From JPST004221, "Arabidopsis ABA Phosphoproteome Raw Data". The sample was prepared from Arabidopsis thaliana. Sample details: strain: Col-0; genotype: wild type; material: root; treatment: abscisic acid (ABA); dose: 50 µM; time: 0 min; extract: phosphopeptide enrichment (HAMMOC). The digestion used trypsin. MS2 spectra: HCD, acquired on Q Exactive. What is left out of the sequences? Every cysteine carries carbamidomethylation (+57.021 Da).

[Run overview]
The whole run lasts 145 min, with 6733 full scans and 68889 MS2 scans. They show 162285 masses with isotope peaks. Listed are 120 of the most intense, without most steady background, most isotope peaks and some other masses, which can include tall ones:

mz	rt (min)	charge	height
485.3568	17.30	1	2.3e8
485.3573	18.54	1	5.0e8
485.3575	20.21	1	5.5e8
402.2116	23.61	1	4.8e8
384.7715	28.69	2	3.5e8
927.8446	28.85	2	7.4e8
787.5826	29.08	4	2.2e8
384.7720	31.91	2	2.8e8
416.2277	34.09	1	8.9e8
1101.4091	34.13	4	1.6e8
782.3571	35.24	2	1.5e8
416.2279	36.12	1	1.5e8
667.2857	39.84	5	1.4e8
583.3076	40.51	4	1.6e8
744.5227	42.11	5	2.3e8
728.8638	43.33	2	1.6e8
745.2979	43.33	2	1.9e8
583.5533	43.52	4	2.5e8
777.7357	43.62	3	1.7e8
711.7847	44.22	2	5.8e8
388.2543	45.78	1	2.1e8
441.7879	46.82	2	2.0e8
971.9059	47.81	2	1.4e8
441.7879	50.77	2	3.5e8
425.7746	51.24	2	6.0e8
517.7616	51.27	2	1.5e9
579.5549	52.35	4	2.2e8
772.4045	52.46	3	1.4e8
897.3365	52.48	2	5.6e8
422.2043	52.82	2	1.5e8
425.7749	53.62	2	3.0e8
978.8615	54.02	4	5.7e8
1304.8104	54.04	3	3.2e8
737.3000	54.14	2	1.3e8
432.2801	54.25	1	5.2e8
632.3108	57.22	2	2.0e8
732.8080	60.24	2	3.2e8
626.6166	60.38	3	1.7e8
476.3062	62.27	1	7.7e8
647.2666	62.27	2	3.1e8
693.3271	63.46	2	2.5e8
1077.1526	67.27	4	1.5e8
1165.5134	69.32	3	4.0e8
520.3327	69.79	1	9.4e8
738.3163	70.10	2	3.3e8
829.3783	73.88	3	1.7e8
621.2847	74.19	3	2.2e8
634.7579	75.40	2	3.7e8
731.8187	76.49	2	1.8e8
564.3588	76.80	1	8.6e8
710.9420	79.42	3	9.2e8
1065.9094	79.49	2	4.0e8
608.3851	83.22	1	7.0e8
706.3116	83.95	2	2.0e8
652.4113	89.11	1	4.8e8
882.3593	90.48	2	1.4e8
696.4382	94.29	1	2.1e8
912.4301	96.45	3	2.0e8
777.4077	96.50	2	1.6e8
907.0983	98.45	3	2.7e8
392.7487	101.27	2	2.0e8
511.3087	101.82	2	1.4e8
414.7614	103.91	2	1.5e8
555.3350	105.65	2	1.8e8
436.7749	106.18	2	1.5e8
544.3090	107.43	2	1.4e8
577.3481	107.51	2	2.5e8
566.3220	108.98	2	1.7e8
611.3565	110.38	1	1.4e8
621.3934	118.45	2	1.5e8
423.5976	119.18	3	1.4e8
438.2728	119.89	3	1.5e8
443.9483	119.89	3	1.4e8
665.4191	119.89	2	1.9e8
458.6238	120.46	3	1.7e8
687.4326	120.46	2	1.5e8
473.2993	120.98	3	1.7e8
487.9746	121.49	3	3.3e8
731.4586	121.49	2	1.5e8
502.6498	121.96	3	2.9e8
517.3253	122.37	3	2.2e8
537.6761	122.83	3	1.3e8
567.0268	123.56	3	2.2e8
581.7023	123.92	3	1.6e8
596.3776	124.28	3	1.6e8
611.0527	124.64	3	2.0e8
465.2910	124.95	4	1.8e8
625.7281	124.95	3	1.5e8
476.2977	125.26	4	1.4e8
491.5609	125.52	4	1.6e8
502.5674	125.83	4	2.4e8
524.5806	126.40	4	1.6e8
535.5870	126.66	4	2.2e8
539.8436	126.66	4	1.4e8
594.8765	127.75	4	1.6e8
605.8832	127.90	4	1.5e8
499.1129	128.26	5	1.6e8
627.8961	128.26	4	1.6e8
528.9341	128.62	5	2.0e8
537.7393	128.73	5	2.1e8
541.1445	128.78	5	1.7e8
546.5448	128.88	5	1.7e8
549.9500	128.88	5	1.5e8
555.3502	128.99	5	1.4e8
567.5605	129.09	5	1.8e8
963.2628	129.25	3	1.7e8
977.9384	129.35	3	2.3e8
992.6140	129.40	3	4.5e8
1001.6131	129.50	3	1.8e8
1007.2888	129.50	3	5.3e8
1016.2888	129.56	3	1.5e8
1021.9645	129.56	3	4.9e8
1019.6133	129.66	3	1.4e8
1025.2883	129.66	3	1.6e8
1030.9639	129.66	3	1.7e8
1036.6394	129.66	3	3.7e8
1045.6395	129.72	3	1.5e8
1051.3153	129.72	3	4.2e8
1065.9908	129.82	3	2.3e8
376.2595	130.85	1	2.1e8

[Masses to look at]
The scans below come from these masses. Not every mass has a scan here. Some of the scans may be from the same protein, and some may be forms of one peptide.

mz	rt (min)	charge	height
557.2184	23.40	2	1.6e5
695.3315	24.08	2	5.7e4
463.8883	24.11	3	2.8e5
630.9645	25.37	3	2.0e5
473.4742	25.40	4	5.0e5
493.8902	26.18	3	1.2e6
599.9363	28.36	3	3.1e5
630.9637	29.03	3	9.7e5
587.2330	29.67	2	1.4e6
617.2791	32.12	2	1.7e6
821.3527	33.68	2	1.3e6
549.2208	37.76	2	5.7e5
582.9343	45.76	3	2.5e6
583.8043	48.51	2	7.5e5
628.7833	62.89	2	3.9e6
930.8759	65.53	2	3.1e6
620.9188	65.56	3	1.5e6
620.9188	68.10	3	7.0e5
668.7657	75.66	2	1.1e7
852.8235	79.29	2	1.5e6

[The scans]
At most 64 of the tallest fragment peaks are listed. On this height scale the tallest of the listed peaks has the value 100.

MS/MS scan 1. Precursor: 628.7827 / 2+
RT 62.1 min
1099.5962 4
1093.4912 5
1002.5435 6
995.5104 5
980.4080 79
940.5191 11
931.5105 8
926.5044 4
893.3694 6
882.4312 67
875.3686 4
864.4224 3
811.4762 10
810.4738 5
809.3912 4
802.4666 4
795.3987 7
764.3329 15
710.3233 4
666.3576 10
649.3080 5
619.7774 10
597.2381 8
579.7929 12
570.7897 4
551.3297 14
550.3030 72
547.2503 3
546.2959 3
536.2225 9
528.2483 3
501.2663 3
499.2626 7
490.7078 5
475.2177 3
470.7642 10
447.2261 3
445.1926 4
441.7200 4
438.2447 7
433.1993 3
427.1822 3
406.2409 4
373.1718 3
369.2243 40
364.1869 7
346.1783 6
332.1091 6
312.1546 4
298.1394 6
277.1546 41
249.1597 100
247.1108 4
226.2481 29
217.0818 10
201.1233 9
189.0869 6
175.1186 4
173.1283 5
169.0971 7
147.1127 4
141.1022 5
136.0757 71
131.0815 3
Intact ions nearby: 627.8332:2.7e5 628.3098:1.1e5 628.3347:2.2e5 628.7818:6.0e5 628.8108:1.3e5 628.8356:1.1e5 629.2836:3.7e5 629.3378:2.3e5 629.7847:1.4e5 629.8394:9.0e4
Assignment: YLSEDLS[Phospho]PPR
Probability correct: 99%
From: At1g31870 (BUD13, Q9C6S8)
Annotated peaks: 175.1186 y1; 369.2243 y3; 536.2225 y4; 649.3080 y5; 764.3329 y6; 893.3694 y7; 980.4080 y8; 490.7078 y8^2; 1093.4912 y9; 547.2503 y9^2; 277.1546 b2; 364.1869 b3; 438.2447 y4-H3PO4; 551.3297 y5-H3PO4; 666.3576 y6-H3PO4; 795.3987 y7-H3PO4; 875.3686 y7-H2O; 882.4312 y8-H3PO4; 441.7200 y8-H3PO4^2; 995.5104 y9-H3PO4; 346.1783 b3-H2O; 475.2177 b4-H2O; 249.1597 a2; 579.7929 precursor-H3PO4^2; 619.7774 precursor-H2O^2; 173.1283 internal-LS-CO; 189.0869 internal-SE-CO; 201.1233 internal-LS; 217.0818 internal-SE; 332.1091 internal-SED; 445.1926 internal-LSED; 136.0757 imm Y

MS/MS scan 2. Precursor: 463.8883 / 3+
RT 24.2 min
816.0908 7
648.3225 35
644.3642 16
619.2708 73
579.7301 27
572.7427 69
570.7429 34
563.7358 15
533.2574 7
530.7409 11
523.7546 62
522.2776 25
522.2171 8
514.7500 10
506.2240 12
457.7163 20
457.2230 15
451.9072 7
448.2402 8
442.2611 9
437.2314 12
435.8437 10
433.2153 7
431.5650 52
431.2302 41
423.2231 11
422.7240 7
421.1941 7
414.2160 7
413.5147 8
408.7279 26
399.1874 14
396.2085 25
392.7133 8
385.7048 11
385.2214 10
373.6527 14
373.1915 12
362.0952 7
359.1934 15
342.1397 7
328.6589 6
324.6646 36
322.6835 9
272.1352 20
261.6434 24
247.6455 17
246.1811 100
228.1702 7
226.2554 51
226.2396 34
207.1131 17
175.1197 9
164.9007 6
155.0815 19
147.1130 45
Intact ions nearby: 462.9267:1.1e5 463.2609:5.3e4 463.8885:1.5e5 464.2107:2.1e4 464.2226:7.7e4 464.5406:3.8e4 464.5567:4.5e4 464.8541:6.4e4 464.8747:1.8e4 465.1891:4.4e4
Assignment: RDLHGS[Phospho]PVSDVK
Probability correct: 99%
From: At1g31870 (BUD13, Q9C6S8)
Annotated peaks: 147.1130 y1; 246.1811 y2; 448.2402 y4; 644.3642 y6; 322.6835 y6^2; 272.1352 b2; 385.2214 b3; 522.2776 b4; 261.6434 b4^2; 373.6527 b6^2; 572.7427 b10^2; 228.1702 y2-H2O; 385.7048 y8-H3PO4^2; 648.3225 b6-H3PO4; 324.6646 b6-H3PO4^2; 373.1915 b7-H3PO4^2; 422.7240 b8-H3PO4^2; 506.2240 b9-H2O^2; 523.7546 b10-H3PO4^2; 563.7358 b10-H2O^2; 431.2302 precursor-H3PO4^3; 399.1874 internal-PVSD; 431.5650 precursor-H3PO4^3 M+1

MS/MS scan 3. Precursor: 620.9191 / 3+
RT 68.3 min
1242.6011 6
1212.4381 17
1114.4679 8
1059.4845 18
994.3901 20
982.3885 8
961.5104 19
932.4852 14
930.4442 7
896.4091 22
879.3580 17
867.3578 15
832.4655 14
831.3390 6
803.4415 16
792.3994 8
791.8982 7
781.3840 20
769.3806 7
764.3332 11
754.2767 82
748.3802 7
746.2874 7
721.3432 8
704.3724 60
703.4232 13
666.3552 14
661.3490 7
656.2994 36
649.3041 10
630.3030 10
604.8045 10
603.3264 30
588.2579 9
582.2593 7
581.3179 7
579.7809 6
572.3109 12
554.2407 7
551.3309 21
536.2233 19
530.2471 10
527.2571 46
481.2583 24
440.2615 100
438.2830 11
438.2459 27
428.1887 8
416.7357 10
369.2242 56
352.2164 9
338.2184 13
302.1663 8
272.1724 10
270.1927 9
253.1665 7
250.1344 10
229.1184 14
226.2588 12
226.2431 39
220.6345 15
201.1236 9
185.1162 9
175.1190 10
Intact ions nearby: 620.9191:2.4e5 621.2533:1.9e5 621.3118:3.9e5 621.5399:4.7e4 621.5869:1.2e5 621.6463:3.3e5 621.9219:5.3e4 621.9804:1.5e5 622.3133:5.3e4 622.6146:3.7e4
Assignment: RSDS[Phospho]VELDDDLS[Phospho]PPR
Probability correct: 70%
Also possible: RS[Phospho]DSVELDDDLS[Phospho]PPR (30%)
Same sequence; the site is what is uncertain.
From: At1g31870 (BUD13, Q9C6S8)
Annotated peaks, assuming the first: 175.1190 y1; 272.1724 y2; 369.2242 y3; 185.1162 y3^2; 536.2233 y4; 649.3041 y5; 764.3332 y6; 879.3580 y7; 994.3901 y8; 554.2407 y9^2; 754.2767 b6; 867.3578 b7; 982.3885 b8; 1212.4381 b10; 438.2459 y4-H3PO4; 551.3309 y5-H3PO4; 666.3552 y6-H3PO4; 781.3840 y7-H3PO4; 896.4091 y8-H3PO4; 428.1887 b4-H3PO4; 527.2571 b5-H3PO4; 656.2994 b6-H3PO4; 769.3806 b7-H3PO4; 1114.4679 b10-H3PO4; 588.2579 precursor-H3PO4^3; 201.1236 internal-VE-CO; 229.1184 internal-VE

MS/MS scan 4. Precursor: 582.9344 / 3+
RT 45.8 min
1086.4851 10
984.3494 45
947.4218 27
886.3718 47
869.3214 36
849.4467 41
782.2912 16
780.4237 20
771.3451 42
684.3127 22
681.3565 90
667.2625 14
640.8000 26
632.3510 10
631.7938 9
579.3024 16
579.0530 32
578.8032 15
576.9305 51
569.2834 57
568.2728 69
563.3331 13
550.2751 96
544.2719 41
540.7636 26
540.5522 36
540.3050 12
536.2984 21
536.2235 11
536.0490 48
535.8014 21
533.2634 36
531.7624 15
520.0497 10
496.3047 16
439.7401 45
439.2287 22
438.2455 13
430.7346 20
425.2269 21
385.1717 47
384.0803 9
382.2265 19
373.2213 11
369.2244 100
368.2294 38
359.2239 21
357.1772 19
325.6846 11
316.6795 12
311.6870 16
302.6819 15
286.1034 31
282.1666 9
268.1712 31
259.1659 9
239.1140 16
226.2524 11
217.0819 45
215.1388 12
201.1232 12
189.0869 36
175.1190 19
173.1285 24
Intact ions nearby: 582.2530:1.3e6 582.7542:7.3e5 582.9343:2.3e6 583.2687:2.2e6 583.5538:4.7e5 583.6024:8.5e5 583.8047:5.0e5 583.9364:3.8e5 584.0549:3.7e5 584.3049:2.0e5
Assignment: HTKPVSLDSDMS[Phospho]PPR
Probability correct: 99%
From: At1g31870 (BUD13, Q9C6S8)
Annotated peaks: 175.1190 y1; 369.2244 y3; 536.2235 y4; 667.2625 y5; 782.2912 y6; 869.3214 y7; 984.3494 y8; 239.1140 b2; 563.3331 b5; 282.1666 b5^2; 325.6846 b6^2; 382.2265 b7^2; 439.7401 b8^2; 438.2455 y4-H3PO4; 569.2834 y5-H3PO4; 684.3127 y6-H3PO4; 771.3451 y7-H3PO4; 886.3718 y8-H3PO4; 1086.4851 y10-H3PO4; 632.3510 b6-H2O; 316.6795 b6-H2O^2; 373.2213 b7-H2O^2; 430.7346 b8-H2O^2; 531.7624 b10-H2O^2; 640.8000 b12-H3PO4^2; 550.2751 precursor-H3PO4^3; 576.9305 precursor-H2O^3; 173.1285 internal-SL-CO; 201.1232 internal-SL

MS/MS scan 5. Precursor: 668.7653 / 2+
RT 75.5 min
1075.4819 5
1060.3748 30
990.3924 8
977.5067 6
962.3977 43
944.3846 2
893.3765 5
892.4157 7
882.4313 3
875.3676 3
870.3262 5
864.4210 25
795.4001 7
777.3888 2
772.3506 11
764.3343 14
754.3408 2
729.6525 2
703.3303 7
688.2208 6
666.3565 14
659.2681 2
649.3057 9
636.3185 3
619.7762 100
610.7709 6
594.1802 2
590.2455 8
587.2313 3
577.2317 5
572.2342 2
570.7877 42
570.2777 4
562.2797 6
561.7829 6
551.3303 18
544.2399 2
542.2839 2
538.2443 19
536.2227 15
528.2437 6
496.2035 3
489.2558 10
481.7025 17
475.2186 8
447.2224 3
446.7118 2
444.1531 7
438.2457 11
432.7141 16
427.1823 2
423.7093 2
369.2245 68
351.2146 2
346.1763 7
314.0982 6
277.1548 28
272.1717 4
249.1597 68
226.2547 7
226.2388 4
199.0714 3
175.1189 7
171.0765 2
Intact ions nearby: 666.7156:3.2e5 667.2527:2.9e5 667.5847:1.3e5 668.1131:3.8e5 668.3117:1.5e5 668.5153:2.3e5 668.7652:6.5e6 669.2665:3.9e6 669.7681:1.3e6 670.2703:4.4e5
Compared with scan 1, this peptide measures about 79.97 Da heavier. The peaks in common include scan 1's b2, y1, y3, y4, y5, y6 and y7. Shifted by that mass, divided by the ion's charge: that scan's b3 to 444.1531, y8 to 1060.3748, y9^2 to 587.2313.
Assignment: YLS[Phospho]EDLS[Phospho]PPR
Probability correct: 99%
From: At1g31870 (BUD13, Q9C6S8)
Annotated peaks: 175.1189 y1; 272.1717 y2; 369.2245 y3; 536.2227 y4; 649.3057 y5; 764.3343 y6; 893.3765 y7; 1060.3748 y8; 587.2313 y9^2; 277.1548 b2; 444.1531 b3; 688.2208 b5; 351.2146 y3-H2O; 438.2457 y4-H3PO4; 551.3303 y5-H3PO4; 666.3565 y6-H3PO4; 795.4001 y7-H3PO4; 875.3676 y7-H2O; 962.3977 y8-H3PO4; 481.7025 y8-H3PO4^2; 1075.4819 y9-H3PO4; 538.2443 y9-H3PO4^2; 346.1763 b3-H3PO4; 475.2186 b4-H3PO4; 590.2455 b5-H3PO4; 703.3303 b6-H3PO4; 870.3262 b7-H3PO4; 249.1597 a2; 619.7762 precursor-H3PO4^2

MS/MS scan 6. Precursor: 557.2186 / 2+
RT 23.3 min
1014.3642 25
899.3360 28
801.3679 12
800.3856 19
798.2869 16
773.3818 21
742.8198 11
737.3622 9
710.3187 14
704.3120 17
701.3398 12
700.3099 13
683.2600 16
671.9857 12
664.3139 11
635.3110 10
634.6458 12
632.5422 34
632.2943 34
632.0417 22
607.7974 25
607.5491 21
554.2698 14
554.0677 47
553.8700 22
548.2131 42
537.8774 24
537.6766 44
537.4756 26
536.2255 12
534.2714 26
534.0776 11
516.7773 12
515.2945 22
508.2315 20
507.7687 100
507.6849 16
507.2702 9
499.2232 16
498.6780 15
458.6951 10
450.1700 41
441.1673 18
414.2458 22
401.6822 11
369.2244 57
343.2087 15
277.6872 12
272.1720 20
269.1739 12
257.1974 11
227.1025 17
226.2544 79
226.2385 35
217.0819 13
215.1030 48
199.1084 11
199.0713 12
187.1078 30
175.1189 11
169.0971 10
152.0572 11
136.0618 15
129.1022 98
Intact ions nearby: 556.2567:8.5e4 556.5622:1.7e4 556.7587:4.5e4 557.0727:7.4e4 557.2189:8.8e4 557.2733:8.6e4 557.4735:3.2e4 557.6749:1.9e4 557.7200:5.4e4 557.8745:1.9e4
Assignment: VDTDM[Oxidation]S[Phospho]PPR
Probability correct: 99%
From: At1g31870 (BUD13, Q9C6S8)
Annotated peaks: 175.1189 y1; 272.1720 y2; 369.2244 y3; 536.2255 y4; 683.2600 y5; 798.2869 y6; 899.3360 y7; 450.1700 y7^2; 1014.3642 y8; 507.6849 y8^2; 215.1030 b2; 700.3099 y6-H3PO4; 441.1673 y7-H2O^2; 458.6951 y8-H3PO4^2; 498.6780 y8-H2O^2; 187.1078 a2; 508.2315 precursor-H3PO4^2; 548.2131 precursor-H2O^2

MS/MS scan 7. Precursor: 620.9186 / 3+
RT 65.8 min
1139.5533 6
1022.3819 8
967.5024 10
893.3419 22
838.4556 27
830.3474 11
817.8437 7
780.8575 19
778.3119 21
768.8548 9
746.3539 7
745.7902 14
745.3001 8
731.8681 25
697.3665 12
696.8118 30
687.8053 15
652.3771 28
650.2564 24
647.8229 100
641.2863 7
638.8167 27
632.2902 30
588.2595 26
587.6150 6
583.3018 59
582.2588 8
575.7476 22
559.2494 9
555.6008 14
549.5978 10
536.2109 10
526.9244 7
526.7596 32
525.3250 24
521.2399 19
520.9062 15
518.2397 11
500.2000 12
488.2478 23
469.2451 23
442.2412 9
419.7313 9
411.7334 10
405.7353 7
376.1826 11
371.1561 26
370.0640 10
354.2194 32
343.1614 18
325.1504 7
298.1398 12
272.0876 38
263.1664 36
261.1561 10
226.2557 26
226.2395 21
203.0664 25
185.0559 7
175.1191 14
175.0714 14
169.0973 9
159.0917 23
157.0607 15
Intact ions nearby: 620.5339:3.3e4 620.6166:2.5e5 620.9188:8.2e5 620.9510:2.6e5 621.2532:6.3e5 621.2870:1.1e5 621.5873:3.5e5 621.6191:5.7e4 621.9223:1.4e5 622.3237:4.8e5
Assignment: SDS[Phospho]VELDDDLS[Phospho]PPRR
Probability correct: 98%
From: At1g31870 (BUD13, Q9C6S8)
Annotated peaks: 175.1191 y1; 525.3250 y4; 263.1664 y4^2; 518.2397 y8^2; 575.7476 y9^2; 632.2902 y10^2; 696.8118 y11^2; 203.0664 b2; 370.0640 b3; 354.2194 y6-H3PO4^2; 411.7334 y7-H3PO4^2; 469.2451 y8-H3PO4^2; 526.7596 y9-H3PO4^2; 583.3018 y10-H3PO4^2; 647.8229 y11-H3PO4^2; 687.8053 y11-H2O^2; 780.8575 y13-H3PO4^2; 185.0559 b2-H2O; 272.0876 b3-H3PO4; 371.1561 b4-H3PO4; 500.2000 b5-H3PO4; 175.0714 a2; 588.2595 precursor-H3PO4^3

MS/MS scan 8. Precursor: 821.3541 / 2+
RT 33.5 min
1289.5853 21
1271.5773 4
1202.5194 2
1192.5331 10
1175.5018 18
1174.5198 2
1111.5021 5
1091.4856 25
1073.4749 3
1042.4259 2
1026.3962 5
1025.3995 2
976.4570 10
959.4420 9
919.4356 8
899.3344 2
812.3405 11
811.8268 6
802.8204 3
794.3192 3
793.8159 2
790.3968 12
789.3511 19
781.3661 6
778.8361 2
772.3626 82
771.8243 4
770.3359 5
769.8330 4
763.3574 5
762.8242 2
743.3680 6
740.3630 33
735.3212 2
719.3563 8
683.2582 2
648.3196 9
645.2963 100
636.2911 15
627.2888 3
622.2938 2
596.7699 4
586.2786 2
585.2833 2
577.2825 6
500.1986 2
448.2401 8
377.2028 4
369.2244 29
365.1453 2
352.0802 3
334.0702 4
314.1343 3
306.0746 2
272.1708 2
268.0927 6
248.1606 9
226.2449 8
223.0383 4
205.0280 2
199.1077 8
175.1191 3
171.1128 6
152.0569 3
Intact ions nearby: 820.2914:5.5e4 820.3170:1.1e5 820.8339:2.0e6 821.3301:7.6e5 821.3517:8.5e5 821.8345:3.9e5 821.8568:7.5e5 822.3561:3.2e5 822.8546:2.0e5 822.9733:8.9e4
Compared with scan 6, this peptide measures about 528.27 Da heavier. Recurring here: that scan's y1, y2, y3, y5 and y7. Moved by the same mass: scan 6's b2 to 743.3680 (b7 here).
Assignment: SVADRVDTDM[Oxidation]S[Phospho]PPR
Probability correct: 90%
From: At1g31870 (BUD13, Q9C6S8)
Annotated peaks: 175.1191 y1; 272.1708 y2; 369.2244 y3; 683.2582 y5; 899.3344 y7; 743.3680 b7; 959.4420 b9; 585.2833 y5-H3PO4; 586.2786 y10-H3PO4^2; 1175.5018 b11-H3PO4; 772.3626 precursor-H3PO4^2; 789.3511 precursor-CH4SO^2; 812.3405 precursor-H2O^2

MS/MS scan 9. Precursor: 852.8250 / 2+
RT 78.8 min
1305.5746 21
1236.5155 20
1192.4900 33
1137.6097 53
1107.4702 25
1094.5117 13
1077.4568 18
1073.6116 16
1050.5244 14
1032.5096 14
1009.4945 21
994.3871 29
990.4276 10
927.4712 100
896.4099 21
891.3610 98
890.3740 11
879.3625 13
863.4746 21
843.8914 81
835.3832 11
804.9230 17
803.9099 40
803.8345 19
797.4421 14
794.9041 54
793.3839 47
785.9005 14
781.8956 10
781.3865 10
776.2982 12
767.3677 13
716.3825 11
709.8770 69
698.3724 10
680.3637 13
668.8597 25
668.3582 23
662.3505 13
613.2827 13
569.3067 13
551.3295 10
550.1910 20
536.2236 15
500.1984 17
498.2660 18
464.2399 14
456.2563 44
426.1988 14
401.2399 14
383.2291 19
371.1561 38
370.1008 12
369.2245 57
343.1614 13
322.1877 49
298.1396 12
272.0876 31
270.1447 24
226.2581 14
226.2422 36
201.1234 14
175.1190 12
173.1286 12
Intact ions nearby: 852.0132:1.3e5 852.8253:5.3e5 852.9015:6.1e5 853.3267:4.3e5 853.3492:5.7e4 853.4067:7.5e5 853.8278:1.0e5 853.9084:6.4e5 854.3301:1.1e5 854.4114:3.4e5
Assignment: S[Phospho]DSVELDDDLS[Phospho]PPR
Probability correct: 70%
Also possible: SDS[Phospho]VELDDDLS[Phospho]PPR (30%)
Same sequence; the site is what is uncertain.
From: At1g31870 (BUD13, Q9C6S8)
Annotated peaks, assuming the first: 175.1190 y1; 369.2245 y3; 536.2236 y4; 879.3625 y7; 994.3871 y8; 1107.4702 y9; 1236.5155 y10; 551.3295 y5-H3PO4; 781.3865 y7-H3PO4; 896.4099 y8-H3PO4; 1009.4945 y9-H3PO4; 272.0876 b3-H3PO4; 371.1561 b4-H3PO4; 500.1984 b5-H3PO4; 613.2827 b6-H3PO4; 803.8345 precursor-H3PO4^2

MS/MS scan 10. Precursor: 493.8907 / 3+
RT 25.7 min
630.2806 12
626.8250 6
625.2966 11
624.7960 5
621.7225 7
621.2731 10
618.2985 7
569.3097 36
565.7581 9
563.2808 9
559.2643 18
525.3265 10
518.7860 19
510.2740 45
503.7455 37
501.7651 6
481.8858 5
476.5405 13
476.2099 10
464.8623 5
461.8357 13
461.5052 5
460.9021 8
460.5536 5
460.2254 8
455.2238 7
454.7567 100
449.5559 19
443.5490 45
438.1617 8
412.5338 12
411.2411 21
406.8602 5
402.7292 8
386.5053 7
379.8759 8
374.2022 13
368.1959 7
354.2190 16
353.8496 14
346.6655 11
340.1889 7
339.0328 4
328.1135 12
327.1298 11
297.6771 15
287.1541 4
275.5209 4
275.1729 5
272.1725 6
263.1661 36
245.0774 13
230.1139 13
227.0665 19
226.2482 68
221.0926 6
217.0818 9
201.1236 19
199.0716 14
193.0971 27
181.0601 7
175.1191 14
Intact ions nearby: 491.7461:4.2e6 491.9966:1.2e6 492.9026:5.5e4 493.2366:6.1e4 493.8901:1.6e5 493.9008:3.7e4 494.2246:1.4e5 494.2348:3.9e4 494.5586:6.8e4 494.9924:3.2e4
Assignment: EDTQSNIS[Phospho]PPRR
Probability correct: 99%
From: At1g31870 (BUD13, Q9C6S8)
Annotated peaks: 175.1191 y1; 525.3265 y4; 263.1661 y4^2; 346.6655 y5^2; 460.2254 y7^2; 503.7455 y8^2; 618.2985 y10^2; 412.5338 y10^3; 245.0774 b2; 297.6771 y5-H3PO4^2; 354.2190 y6-H3PO4^2; 454.7567 y8-H3PO4^2; 518.7860 y9-H3PO4^2; 559.2643 y9-NH3^2; 569.3097 y10-H3PO4^2; 626.8250 y11-H3PO4^2; 227.0665 b2-H2O; 328.1135 b3-H2O; 217.0818 a2; 230.1139 internal-TQ

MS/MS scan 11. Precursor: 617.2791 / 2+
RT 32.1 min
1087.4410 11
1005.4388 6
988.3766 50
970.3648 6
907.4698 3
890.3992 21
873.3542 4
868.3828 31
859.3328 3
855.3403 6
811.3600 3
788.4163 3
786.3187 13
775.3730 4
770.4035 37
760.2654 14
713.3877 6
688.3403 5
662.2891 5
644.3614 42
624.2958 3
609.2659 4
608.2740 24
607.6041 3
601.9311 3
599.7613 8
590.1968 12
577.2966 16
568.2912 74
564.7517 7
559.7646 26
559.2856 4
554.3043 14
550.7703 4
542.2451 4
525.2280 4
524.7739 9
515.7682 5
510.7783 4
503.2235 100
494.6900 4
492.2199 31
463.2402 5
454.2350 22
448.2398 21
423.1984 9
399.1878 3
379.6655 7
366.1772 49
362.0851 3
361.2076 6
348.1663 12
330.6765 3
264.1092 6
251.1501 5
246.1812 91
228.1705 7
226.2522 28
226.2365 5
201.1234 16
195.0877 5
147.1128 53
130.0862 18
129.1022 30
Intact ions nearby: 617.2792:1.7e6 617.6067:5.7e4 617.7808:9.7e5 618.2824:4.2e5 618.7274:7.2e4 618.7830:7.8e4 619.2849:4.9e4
Compared with scan 2, this peptide measures about 156.10 Da lighter. The peaks in common include that scan's y1, y2, y4 and y6. Moved by the same mass, divided by the ion's charge: scan 2's b4 to 366.1772 (b3 here), b10^2 to 494.6900 (b9^2 here).
Assignment: DLHGS[Phospho]PVSDVK
Probability correct: 99%
From: At1g31870 (BUD13, Q9C6S8)
Annotated peaks: 147.1128 y1; 246.1812 y2; 361.2076 y3; 448.2398 y4; 644.3614 y6; 811.3600 y7; 868.3828 y8; 1005.4388 y9; 503.2235 y9^2; 559.7646 y10^2; 366.1772 b3; 423.1984 b4; 590.1968 b5; 786.3187 b7; 873.3542 b8; 988.3766 b9; 494.6900 b9^2; 1087.4410 b10; 129.1022 y1-H2O; 130.0862 y1-NH3; 228.1705 y2-H2O; 713.3877 y7-H3PO4; 770.4035 y8-H3PO4; 907.4698 y9-H3PO4; 454.2350 y9-H3PO4^2; 510.7783 y10-H3PO4^2; 348.1663 b3-H2O; 492.2199 b5-H3PO4; 688.3403 b7-H3PO4; 775.3730 b8-H3PO4; 855.3403 b8-H2O; 890.3992 b9-H3PO4; 970.3648 b9-H2O; 201.1234 a2; 568.2912 precursor-H3PO4^2; 608.2740 precursor-H2O^2; 195.0877 internal-HG; 251.1501 internal-LH; 362.0851 internal-HGS[Phospho]; 399.1878 internal-PVSD

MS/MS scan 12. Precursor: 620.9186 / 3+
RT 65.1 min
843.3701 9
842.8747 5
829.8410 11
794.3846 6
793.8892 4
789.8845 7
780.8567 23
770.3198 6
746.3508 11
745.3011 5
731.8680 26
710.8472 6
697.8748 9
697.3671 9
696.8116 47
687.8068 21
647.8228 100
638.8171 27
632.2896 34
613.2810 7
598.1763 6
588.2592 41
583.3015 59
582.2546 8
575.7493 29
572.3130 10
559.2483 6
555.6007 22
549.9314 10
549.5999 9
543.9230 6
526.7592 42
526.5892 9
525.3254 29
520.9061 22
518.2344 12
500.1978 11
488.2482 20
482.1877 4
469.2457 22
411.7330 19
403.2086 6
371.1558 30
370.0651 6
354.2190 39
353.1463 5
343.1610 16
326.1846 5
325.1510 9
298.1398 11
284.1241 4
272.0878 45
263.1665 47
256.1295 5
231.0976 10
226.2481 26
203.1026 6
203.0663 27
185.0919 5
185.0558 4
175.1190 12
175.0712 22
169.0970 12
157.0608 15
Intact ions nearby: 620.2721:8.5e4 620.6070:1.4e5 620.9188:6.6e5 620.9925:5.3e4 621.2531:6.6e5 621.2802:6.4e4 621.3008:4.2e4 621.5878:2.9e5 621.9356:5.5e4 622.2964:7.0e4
Same precursor as scan 7. Shared peaks include scan 7's b3, y1, y4, y4^2, y8^2, y9^2, y10^2 and y11^2.
Assignment: SDS[Phospho]VELDDDLS[Phospho]PPRR
Probability correct: 99%
From: At1g31870 (BUD13, Q9C6S8)
Annotated peaks: 175.1190 y1; 525.3254 y4; 263.1665 y4^2; 403.2086 y6^2; 518.2344 y8^2; 575.7493 y9^2; 632.2896 y10^2; 696.8116 y11^2; 746.3508 y12^2; 829.8410 y13^2; 203.0663 b2; 370.0651 b3; 598.1763 b5; 354.2190 y6-H3PO4^2; 411.7330 y7-H3PO4^2; 469.2457 y8-H3PO4^2; 526.7592 y9-H3PO4^2; 583.3015 y10-H3PO4^2; 647.8228 y11-H3PO4^2; 687.8068 y11-H2O^2; 780.8567 y13-H3PO4^2; 185.0558 b2-H2O; 272.0878 b3-H3PO4; 371.1558 b4-H3PO4; 500.1978 b5-H3PO4; 613.2810 b6-H3PO4; 175.0712 a2; 588.2592 precursor-H3PO4^3

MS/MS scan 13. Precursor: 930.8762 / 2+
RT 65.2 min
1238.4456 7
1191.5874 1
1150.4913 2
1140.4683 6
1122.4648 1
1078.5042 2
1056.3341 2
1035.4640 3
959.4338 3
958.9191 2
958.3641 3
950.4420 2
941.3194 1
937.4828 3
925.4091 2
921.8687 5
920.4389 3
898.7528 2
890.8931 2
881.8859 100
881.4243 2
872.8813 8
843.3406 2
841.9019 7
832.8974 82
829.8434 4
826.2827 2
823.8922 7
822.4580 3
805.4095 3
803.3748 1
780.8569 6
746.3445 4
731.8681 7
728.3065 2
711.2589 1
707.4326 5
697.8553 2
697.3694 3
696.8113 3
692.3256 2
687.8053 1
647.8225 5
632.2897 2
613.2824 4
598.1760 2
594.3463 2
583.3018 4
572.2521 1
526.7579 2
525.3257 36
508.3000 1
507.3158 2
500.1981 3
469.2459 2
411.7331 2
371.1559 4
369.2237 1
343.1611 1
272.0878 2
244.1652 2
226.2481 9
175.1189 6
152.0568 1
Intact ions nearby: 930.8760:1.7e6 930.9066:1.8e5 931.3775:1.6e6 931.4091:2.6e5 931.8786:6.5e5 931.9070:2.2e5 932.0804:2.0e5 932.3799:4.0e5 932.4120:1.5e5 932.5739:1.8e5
The same neutral mass as scan 7, in a different charge state. Recurring here: that scan's y1, y4, y10^2 and y11^2.
Assignment: SDS[Phospho]VELDDDLS[Phospho]PPRR
Probability correct: 98%
From: At1g31870 (BUD13, Q9C6S8)
Annotated peaks: 175.1189 y1; 525.3257 y4; 692.3256 y5; 805.4095 y6; 920.4389 y7; 1035.4640 y8; 1150.4913 y9; 632.2897 y10^2; 696.8113 y11^2; 746.3445 y12^2; 829.8434 y13^2; 598.1760 b5; 711.2589 b6; 826.2827 b7; 941.3194 b8; 1056.3341 b9; 507.3158 y4-H2O; 508.3000 y4-NH3; 594.3463 y5-H3PO4; 707.4326 y6-H3PO4; 822.4580 y7-H3PO4; 411.7331 y7-H3PO4^2; 937.4828 y8-H3PO4; 469.2459 y8-H3PO4^2; 526.7579 y9-H3PO4^2; 583.3018 y10-H3PO4^2; 647.8225 y11-H3PO4^2; 687.8053 y11-H2O^2; 780.8569 y13-H3PO4^2; 272.0878 b3-H3PO4; 371.1559 b4-H3PO4; 500.1981 b5-H3PO4; 613.2824 b6-H3PO4; 728.3065 b7-H3PO4; 843.3406 b8-H3PO4; 958.3641 b9-H3PO4; 1238.4456 b11-H3PO4; 881.8859 precursor-H3PO4^2; 921.8687 precursor-H2O^2

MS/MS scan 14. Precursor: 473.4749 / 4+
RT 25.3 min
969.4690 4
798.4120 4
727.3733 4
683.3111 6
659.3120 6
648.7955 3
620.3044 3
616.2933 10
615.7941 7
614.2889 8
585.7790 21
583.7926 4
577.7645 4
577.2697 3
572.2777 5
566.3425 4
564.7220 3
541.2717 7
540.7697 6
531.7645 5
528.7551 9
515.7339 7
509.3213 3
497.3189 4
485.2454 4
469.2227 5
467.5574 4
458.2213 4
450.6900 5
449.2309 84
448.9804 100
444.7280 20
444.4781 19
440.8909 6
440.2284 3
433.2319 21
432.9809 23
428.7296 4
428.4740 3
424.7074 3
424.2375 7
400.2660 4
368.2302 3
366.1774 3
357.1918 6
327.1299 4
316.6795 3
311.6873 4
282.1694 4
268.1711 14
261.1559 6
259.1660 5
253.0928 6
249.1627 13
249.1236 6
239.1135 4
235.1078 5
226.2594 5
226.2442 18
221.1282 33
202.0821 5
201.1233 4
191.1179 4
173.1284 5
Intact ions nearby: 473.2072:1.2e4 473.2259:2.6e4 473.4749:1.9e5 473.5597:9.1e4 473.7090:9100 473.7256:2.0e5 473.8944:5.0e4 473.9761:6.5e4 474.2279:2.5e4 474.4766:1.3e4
Assignment: HTKPVSLDSDM[Oxidation]S[Phospho]PPRK
Probability correct: 98%
From: At1g31870 (BUD13, Q9C6S8)
Annotated peaks: 400.2660 y3; 497.3189 y4; 249.1627 y4^2; 564.7220 y9^2; 239.1135 b2; 282.1694 b5^2; 540.7697 b10^2; 614.2889 b11^2; 566.3425 y5-H3PO4; 357.1918 y6-H3PO4^2; 458.2213 y8-H3PO4^2; 515.7339 y9-H3PO4^2; 572.2777 y10-H3PO4^2; 615.7941 y11-H3PO4^2; 316.6795 b6-H2O^2; 531.7645 b10-H2O^2; 648.7955 b12-H3PO4^2; 448.9804 precursor-H3PO4^4; 469.2227 precursor-NH3^4; 449.2309 precursor-H3PO4^4 M+1; 541.2717 b10^2 M+1; 616.2933 y11-H3PO4^2 M+1

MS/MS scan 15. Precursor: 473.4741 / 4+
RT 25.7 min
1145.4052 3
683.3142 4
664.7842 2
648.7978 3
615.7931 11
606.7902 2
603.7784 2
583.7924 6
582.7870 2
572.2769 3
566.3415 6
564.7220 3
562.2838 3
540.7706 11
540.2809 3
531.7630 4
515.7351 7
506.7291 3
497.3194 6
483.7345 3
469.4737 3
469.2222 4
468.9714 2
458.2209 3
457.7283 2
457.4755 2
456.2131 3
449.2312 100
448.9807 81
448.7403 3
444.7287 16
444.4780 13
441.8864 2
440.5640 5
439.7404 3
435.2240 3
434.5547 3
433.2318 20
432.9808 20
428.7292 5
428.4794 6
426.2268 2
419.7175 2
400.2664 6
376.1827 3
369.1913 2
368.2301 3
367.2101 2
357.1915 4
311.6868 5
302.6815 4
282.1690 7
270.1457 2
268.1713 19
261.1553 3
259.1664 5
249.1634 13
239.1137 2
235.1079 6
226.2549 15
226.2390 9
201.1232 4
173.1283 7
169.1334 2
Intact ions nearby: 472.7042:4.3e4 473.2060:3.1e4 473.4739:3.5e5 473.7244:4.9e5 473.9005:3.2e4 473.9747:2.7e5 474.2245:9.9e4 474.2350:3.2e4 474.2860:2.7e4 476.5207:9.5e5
Same precursor as scan 14 and at about the same time. Shared peaks include scan 14's b2, b5^2, b10^2, y3, y4, y4^2 and y9^2.
Assignment: HTKPVSLDSDM[Oxidation]S[Phospho]PPRK
Probability correct: 98%
From: At1g31870 (BUD13, Q9C6S8)
Annotated peaks: 400.2664 y3; 497.3194 y4; 249.1634 y4^2; 564.7220 y9^2; 664.7842 y11^2; 239.1137 b2; 367.2101 b3; 282.1690 b5^2; 439.7404 b8^2; 540.7706 b10^2; 566.3415 y5-H3PO4; 357.1915 y6-H3PO4^2; 458.2209 y8-H3PO4^2; 515.7351 y9-H3PO4^2; 572.2769 y10-H3PO4^2; 615.7931 y11-H3PO4^2; 531.7630 b10-H2O^2; 648.7978 b12-H3PO4^2; 448.9807 precursor-H3PO4^4; 457.4755 precursor-CH4SO^4; 468.9714 precursor-H2O^4; 469.2222 precursor-NH3^4; 449.2312 precursor-H3PO4^4 M+1; 457.7283 precursor-CH4SO^4 M+1; 469.4737 precursor-NH3^4 M+1

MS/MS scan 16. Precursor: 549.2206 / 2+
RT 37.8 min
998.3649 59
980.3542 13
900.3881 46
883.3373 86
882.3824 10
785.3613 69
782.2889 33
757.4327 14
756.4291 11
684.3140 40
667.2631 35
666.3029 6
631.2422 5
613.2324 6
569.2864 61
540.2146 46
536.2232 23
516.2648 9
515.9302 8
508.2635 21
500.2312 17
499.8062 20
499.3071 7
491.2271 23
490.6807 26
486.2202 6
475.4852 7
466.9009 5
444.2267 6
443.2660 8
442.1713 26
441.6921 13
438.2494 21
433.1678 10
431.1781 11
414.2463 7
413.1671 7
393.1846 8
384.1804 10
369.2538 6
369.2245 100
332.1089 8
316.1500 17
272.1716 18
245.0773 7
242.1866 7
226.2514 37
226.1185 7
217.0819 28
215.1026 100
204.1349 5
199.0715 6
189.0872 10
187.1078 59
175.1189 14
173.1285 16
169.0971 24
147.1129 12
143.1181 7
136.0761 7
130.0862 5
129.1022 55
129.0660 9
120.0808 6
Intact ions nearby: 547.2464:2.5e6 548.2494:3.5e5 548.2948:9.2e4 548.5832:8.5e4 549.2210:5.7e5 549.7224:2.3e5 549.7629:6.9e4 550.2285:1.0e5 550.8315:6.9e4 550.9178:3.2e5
Against scan 6, this peptide measures about 16.00 Da lighter. Shared peaks include that scan's b2, y1, y2, y3 and y4. Shifted by that mass, divided by the ion's charge: scan 6's y5 to 667.2631, y6 to 782.2889, y7 to 883.3373, y7^2 to 442.1713, y8 to 998.3649.
Assignment: VDTDMS[Phospho]PPR
Probability correct: 99%
From: At1g31870 (BUD13, Q9C6S8)
Annotated peaks: 175.1189 y1; 272.1716 y2; 369.2245 y3; 536.2232 y4; 667.2631 y5; 782.2889 y6; 883.3373 y7; 442.1713 y7^2; 998.3649 y8; 215.1026 b2; 316.1500 b3; 431.1781 b4; 438.2494 y4-H3PO4; 569.2864 y5-H3PO4; 684.3140 y6-H3PO4; 785.3613 y7-H3PO4; 393.1846 y7-H3PO4^2; 433.1678 y7-H2O^2; 900.3881 y8-H3PO4; 980.3542 y8-H2O; 490.6807 y8-H2O^2; 413.1671 b4-H2O; 631.2422 b6-H3PO4; 187.1078 a2; 500.2312 precursor-H3PO4^2; 540.2146 precursor-H2O^2; 189.0872 internal-DT-CO; 199.0715 internal-DT-H2O; 217.0819 internal-DT; 332.1089 internal-DTD

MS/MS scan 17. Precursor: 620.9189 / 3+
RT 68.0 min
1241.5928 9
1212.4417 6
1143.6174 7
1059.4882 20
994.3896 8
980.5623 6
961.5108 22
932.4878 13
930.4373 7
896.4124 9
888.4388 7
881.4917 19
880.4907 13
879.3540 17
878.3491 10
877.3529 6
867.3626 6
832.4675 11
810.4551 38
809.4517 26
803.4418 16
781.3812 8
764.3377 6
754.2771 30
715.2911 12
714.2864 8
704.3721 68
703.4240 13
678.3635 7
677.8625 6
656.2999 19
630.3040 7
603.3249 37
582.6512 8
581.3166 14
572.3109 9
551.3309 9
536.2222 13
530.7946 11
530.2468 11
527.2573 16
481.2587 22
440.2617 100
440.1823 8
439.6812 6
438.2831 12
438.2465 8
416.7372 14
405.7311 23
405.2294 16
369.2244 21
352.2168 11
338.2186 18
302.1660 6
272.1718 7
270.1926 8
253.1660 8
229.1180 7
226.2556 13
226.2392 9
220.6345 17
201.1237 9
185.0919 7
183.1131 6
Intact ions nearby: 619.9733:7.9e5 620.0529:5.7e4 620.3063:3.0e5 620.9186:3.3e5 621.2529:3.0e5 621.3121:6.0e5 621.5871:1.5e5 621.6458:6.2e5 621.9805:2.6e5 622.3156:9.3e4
Assignment: RSDS[Phospho]VELDDDLS[Phospho]PPR
Probability correct: 60%
Also possible: RS[Phospho]DSVELDDDLS[Phospho]PPR (35%)
Same sequence; the site is what is uncertain.
From: At1g31870 (BUD13, Q9C6S8)
Annotated peaks, assuming the first: 272.1718 y2; 369.2244 y3; 536.2222 y4; 764.3377 y6; 879.3540 y7; 440.1823 y7^2; 994.3896 y8; 754.2771 b6; 867.3626 b7; 1212.4417 b10; 438.2465 y4-H3PO4; 551.3309 y5-H3PO4; 781.3812 y7-H3PO4; 896.4124 y8-H3PO4; 527.2573 b5-H3PO4; 656.2999 b6-H3PO4

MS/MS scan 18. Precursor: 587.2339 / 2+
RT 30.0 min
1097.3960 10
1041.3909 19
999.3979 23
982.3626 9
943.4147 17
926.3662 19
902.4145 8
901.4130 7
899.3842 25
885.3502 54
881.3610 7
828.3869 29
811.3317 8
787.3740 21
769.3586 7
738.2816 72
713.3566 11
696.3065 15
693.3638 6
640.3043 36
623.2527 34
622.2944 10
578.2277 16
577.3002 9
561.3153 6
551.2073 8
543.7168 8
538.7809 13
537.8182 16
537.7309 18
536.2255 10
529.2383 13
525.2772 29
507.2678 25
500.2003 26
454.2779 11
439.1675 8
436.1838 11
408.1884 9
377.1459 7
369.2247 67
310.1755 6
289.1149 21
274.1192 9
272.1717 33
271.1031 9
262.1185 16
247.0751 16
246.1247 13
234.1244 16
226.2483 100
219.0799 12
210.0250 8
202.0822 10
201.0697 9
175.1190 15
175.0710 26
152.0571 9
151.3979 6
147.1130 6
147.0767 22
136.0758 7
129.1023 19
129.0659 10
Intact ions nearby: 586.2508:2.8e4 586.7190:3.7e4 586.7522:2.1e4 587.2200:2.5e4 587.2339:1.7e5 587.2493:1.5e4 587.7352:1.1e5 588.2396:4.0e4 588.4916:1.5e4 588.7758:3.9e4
Assignment: SSNFDSS[Phospho]PPR
Probability correct: 95%
From: At1g31870 (BUD13, Q9C6S8)
Annotated peaks: 175.1190 y1; 272.1717 y2; 369.2247 y3; 536.2255 y4; 623.2527 y5; 738.2816 y6; 885.3502 y7; 999.3979 y8; 500.2003 y8^2; 543.7168 y9^2; 175.0710 b2; 289.1149 b3; 436.1838 b4; 551.2073 b5; 525.2772 y5-H3PO4; 640.3043 y6-H3PO4; 787.3740 y7-H3PO4; 901.4130 y8-H3PO4; 982.3626 y8-NH3; 271.1031 b3-H2O; 147.0767 a2; 408.1884 a4; 578.2277 precursor-H2O^2; 202.0822 internal-SN; 234.1244 internal-NF-CO; 262.1185 internal-NF; 377.1459 internal-NFD; 902.4145 y8-H3PO4 M+1

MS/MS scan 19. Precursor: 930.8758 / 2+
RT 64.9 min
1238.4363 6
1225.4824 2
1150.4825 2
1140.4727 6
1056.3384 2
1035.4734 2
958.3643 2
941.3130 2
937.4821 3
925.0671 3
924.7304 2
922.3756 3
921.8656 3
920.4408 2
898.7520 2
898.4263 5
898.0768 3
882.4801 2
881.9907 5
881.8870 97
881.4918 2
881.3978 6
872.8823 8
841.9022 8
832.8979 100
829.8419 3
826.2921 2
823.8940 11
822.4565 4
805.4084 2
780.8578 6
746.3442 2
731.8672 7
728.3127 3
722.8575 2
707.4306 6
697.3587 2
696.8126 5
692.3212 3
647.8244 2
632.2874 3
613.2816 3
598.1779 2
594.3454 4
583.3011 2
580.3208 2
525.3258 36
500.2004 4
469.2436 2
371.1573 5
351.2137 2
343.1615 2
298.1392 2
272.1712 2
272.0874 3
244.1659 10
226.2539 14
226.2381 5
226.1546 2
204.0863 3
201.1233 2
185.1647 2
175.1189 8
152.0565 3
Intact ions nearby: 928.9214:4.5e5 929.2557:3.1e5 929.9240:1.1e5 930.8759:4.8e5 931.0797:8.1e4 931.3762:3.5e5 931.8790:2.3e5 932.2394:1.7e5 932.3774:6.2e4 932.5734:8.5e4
The same precursor as scan 13 and at about the same time. Recurring here: that scan's y6, y7, y8, y9, y10^2, y11^2, y12^2 and y13^2.
Assignment: SDS[Phospho]VELDDDLS[Phospho]PPRR
Probability correct: 95%
From: At1g31870 (BUD13, Q9C6S8)
Annotated peaks: 175.1189 y1; 525.3258 y4; 692.3212 y5; 805.4084 y6; 920.4408 y7; 1035.4734 y8; 1150.4825 y9; 632.2874 y10^2; 696.8126 y11^2; 746.3442 y12^2; 829.8419 y13^2; 598.1779 b5; 826.2921 b7; 941.3130 b8; 1056.3384 b9; 594.3454 y5-H3PO4; 707.4306 y6-H3PO4; 822.4565 y7-H3PO4; 937.4821 y8-H3PO4; 469.2436 y8-H3PO4^2; 583.3011 y10-H3PO4^2; 647.8244 y11-H3PO4^2; 697.3587 y12-H3PO4^2; 780.8578 y13-H3PO4^2; 272.0874 b3-H3PO4; 371.1573 b4-H3PO4; 500.2004 b5-H3PO4; 613.2816 b6-H3PO4; 728.3127 b7-H3PO4; 958.3643 b9-H3PO4; 1238.4363 b11-H3PO4; 881.8870 precursor-H3PO4^2; 921.8656 precursor-H2O^2; 922.3756 precursor-NH3^2; 351.2137 internal-PPR

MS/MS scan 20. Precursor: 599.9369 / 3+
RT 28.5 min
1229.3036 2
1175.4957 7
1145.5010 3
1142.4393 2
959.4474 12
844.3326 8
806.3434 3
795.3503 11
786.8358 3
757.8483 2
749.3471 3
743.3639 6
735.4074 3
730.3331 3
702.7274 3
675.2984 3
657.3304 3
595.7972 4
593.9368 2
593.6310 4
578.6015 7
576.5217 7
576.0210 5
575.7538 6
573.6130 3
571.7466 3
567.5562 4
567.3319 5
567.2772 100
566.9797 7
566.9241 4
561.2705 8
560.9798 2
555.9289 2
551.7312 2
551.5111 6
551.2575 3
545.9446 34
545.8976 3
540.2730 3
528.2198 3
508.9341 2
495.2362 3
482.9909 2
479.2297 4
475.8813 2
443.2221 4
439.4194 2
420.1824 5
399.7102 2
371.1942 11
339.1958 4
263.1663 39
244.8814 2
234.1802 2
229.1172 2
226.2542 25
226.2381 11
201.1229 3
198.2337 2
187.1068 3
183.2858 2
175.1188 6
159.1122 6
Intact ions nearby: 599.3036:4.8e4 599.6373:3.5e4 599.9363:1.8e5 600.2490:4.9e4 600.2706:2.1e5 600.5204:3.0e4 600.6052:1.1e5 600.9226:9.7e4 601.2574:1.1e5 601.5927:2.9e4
Compared with scan 8, the neutral mass is about 156.10 Da heavier. The peaks in common include that scan's b7, b9 and y1.
Assignment: SVADRVDTDM[Oxidation]S[Phospho]PPRR
Probability correct: 90%
From: At1g31870 (BUD13, Q9C6S8)
Annotated peaks: 175.1188 y1; 263.1663 y4^2; 420.1824 y6^2; 528.2198 y8^2; 806.3434 y13^2; 187.1068 b2; 743.3639 b7; 959.4474 b9; 675.2984 y5-NH3; 371.1942 y6-H3PO4^2; 479.2297 y8-H3PO4^2; 1175.4957 b11-H3PO4; 159.1122 a2; 567.2772 precursor-H3PO4^3; 578.6015 precursor-CH4SO^3; 593.9368 precursor-H2O^3

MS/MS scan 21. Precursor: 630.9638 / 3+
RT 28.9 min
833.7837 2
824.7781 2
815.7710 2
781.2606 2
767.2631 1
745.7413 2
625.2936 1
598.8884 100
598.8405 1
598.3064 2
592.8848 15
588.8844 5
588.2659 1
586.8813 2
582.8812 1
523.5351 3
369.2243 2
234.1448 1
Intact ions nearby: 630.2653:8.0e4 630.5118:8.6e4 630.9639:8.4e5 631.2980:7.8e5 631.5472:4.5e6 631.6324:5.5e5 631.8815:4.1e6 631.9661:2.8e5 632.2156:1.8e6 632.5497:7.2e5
Assignment: KHTKPVSLDSDM[Oxidation]S[Phospho]PPR
Probability correct: 40%
Also possible: KHTKPVSLDS[Phospho]DM[Oxidation]SPPR (10%); KHTKPVS[Phospho]LDSDM[Oxidation]SPPR (5%)
Same sequence; the site is what is uncertain.
From: At1g31870 (BUD13, Q9C6S8), if the peptide is right
Annotated peaks, assuming the first: 369.2243 y3; 588.2659 y15^3; 781.2606 y6-NH3; 598.3064 precursor-H3PO4^3; 625.2936 precursor-NH3^3

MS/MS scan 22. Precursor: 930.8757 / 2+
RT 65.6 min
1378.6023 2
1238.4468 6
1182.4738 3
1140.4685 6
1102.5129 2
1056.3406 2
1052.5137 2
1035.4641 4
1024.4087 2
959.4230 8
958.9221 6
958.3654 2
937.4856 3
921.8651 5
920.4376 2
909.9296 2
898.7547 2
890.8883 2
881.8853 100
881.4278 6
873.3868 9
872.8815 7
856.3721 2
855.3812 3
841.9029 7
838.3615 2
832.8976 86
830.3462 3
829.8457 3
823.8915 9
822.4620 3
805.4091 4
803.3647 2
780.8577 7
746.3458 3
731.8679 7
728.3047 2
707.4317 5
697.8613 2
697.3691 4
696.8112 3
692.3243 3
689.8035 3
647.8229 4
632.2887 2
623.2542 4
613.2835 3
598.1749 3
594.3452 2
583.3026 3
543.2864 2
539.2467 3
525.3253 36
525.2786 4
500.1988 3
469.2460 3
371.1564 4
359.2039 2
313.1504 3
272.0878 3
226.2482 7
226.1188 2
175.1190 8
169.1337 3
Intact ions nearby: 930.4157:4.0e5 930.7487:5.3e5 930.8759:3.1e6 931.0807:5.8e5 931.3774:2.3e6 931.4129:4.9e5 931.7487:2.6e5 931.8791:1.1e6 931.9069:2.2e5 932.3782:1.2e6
Same precursor as scan 19. The peaks in common include that scan's y5, y6, y7, y8, y10^2, y11^2, y12^2 and y13^2.
Assignment: SDS[Phospho]VELDDDLS[Phospho]PPRR
Probability correct: 98%
From: At1g31870 (BUD13, Q9C6S8)
Annotated peaks: 175.1190 y1; 525.3253 y4; 692.3243 y5; 805.4091 y6; 920.4376 y7; 1035.4641 y8; 632.2887 y10^2; 696.8112 y11^2; 746.3458 y12^2; 829.8457 y13^2; 598.1749 b5; 1056.3406 b9; 594.3452 y5-H3PO4; 707.4317 y6-H3PO4; 822.4620 y7-H3PO4; 937.4856 y8-H3PO4; 469.2460 y8-H3PO4^2; 1052.5137 y9-H3PO4; 583.3026 y10-H3PO4^2; 647.8229 y11-H3PO4^2; 780.8577 y13-H3PO4^2; 272.0878 b3-H3PO4; 371.1564 b4-H3PO4; 500.1988 b5-H3PO4; 613.2835 b6-H3PO4; 728.3047 b7-H3PO4; 958.3654 b9-H3PO4; 1238.4468 b11-H3PO4; 881.8853 precursor-H3PO4^2; 921.8651 precursor-H2O^2; 830.3462 y13^2 M+1

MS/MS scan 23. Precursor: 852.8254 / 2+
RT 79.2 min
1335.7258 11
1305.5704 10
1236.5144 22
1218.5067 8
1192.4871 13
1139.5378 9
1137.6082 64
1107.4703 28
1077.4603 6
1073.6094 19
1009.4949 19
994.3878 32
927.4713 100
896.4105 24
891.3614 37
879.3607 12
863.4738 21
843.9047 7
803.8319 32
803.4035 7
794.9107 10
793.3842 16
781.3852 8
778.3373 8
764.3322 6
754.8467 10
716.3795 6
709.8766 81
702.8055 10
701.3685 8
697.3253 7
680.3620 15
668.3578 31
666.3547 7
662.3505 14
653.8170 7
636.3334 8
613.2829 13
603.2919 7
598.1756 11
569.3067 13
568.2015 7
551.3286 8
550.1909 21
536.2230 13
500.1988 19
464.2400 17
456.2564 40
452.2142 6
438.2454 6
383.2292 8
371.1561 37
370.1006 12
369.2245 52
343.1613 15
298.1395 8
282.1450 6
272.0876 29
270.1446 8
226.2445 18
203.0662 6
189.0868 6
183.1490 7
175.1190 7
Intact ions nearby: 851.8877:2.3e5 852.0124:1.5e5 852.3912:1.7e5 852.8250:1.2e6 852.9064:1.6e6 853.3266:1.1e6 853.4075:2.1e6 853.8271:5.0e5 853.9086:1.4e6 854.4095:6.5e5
Relative to scan 7, this peptide measures about 156.10 Da lighter. Recurring here: scan 7's b2 and y1. Shifted by that mass: scan 7's y4 to 369.2245 (y3 here).
Assignment: SDS[Phospho]VELDDDLS[Phospho]PPR
Probability correct: 95%
From: At1g31870 (BUD13, Q9C6S8)
Annotated peaks: 175.1190 y1; 369.2245 y3; 536.2230 y4; 764.3322 y6; 879.3607 y7; 994.3878 y8; 1107.4703 y9; 1236.5144 y10; 203.0662 b2; 598.1756 b5; 438.2454 y4-H3PO4; 551.3286 y5-H3PO4; 666.3547 y6-H3PO4; 781.3852 y7-H3PO4; 896.4105 y8-H3PO4; 1009.4949 y9-H3PO4; 1218.5067 y10-H2O; 702.8055 y12-H3PO4^2; 272.0876 b3-H3PO4; 371.1561 b4-H3PO4; 500.1988 b5-H3PO4; 613.2829 b6-H3PO4; 803.8319 precursor-H3PO4^2

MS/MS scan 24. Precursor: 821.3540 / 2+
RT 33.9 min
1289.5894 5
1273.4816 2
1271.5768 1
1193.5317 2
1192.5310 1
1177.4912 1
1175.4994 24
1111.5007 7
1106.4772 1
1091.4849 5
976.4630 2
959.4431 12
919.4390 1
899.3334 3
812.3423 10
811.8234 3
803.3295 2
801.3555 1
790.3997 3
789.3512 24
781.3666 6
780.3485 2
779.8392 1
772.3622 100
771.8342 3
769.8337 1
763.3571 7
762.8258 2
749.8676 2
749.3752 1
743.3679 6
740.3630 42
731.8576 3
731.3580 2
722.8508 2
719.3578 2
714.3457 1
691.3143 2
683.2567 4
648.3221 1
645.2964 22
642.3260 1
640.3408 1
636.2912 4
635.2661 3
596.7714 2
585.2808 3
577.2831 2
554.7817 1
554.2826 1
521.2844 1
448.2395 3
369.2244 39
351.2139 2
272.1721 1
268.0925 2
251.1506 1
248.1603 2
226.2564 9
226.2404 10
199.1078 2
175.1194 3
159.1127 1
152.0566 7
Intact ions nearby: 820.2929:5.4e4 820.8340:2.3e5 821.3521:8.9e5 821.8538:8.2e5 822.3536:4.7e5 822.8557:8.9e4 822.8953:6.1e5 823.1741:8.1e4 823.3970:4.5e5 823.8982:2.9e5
The same precursor as scan 8 and at about the same time. The peaks in common include that scan's b7, b9, y1, y2, y3, y5 and y7.
Assignment: SVADRVDTDM[Oxidation]S[Phospho]PPR
Probability correct: 99%
From: At1g31870 (BUD13, Q9C6S8)
Annotated peaks: 175.1194 y1; 272.1721 y2; 369.2244 y3; 683.2567 y5; 899.3334 y7; 635.2661 y10^2; 743.3679 b7; 959.4431 b9; 1106.4772 b10; 1273.4816 b11; 351.2139 y3-H2O; 585.2808 y5-H3PO4; 801.3555 y7-H3PO4; 1175.4994 b11-H3PO4; 159.1127 a2; 772.3622 precursor-H3PO4^2; 789.3512 precursor-CH4SO^2; 812.3423 precursor-H2O^2

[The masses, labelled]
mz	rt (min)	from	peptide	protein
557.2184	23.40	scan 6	VDTDM[Oxidation]S[Phospho]PPR	BUD13
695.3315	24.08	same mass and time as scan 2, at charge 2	RDLHGS[Phospho]PVSDVK	BUD13
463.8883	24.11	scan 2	RDLHGS[Phospho]PVSDVK	BUD13
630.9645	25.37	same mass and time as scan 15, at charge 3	HTKPVSLDSDM[Oxidation]S[Phospho]PPRK	BUD13
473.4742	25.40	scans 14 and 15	HTKPVSLDSDM[Oxidation]S[Phospho]PPRK	BUD13
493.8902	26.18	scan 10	EDTQSNIS[Phospho]PPRR	BUD13
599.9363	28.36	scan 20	SVADRVDTDM[Oxidation]S[Phospho]PPRR	BUD13
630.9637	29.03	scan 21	KHTKPVSLDSDM[Oxidation]S[Phospho]PPR (only a guess)	BUD13, if the peptide is right
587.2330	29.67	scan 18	SSNFDSS[Phospho]PPR	BUD13
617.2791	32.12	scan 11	DLHGS[Phospho]PVSDVK	BUD13
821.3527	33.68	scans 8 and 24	SVADRVDTDM[Oxidation]S[Phospho]PPR	BUD13
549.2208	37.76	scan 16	VDTDMS[Phospho]PPR	BUD13
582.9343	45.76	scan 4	HTKPVSLDSDMS[Phospho]PPR	BUD13
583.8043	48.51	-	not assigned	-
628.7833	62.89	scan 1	YLSEDLS[Phospho]PPR	BUD13
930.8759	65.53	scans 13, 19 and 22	SDS[Phospho]VELDDDLS[Phospho]PPRR	BUD13
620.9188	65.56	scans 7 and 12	SDS[Phospho]VELDDDLS[Phospho]PPRR	BUD13
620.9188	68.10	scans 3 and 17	RSDS[Phospho]VELDDDLS[Phospho]PPR (site uncertain)	BUD13
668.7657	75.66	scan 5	YLS[Phospho]EDLS[Phospho]PPR	BUD13
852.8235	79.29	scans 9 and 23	SDS[Phospho]VELDDDLS[Phospho]PPR	BUD13

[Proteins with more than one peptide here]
- Scans 1, 2, 3, 4, 5, 6, 7, 8, 9, 10, 11, 12, 13, 14, 15, 16, 17, 18, 19, 20, 22, 23 and 24: 13 peptides of At1g31870 (BUD13, Q9C6S8). These scans cover residues 110-121, 138-152, 167-182, 198-207, 222-237, 239-250 and 321-330 of its 561 residues. Scan 21 may belong here too.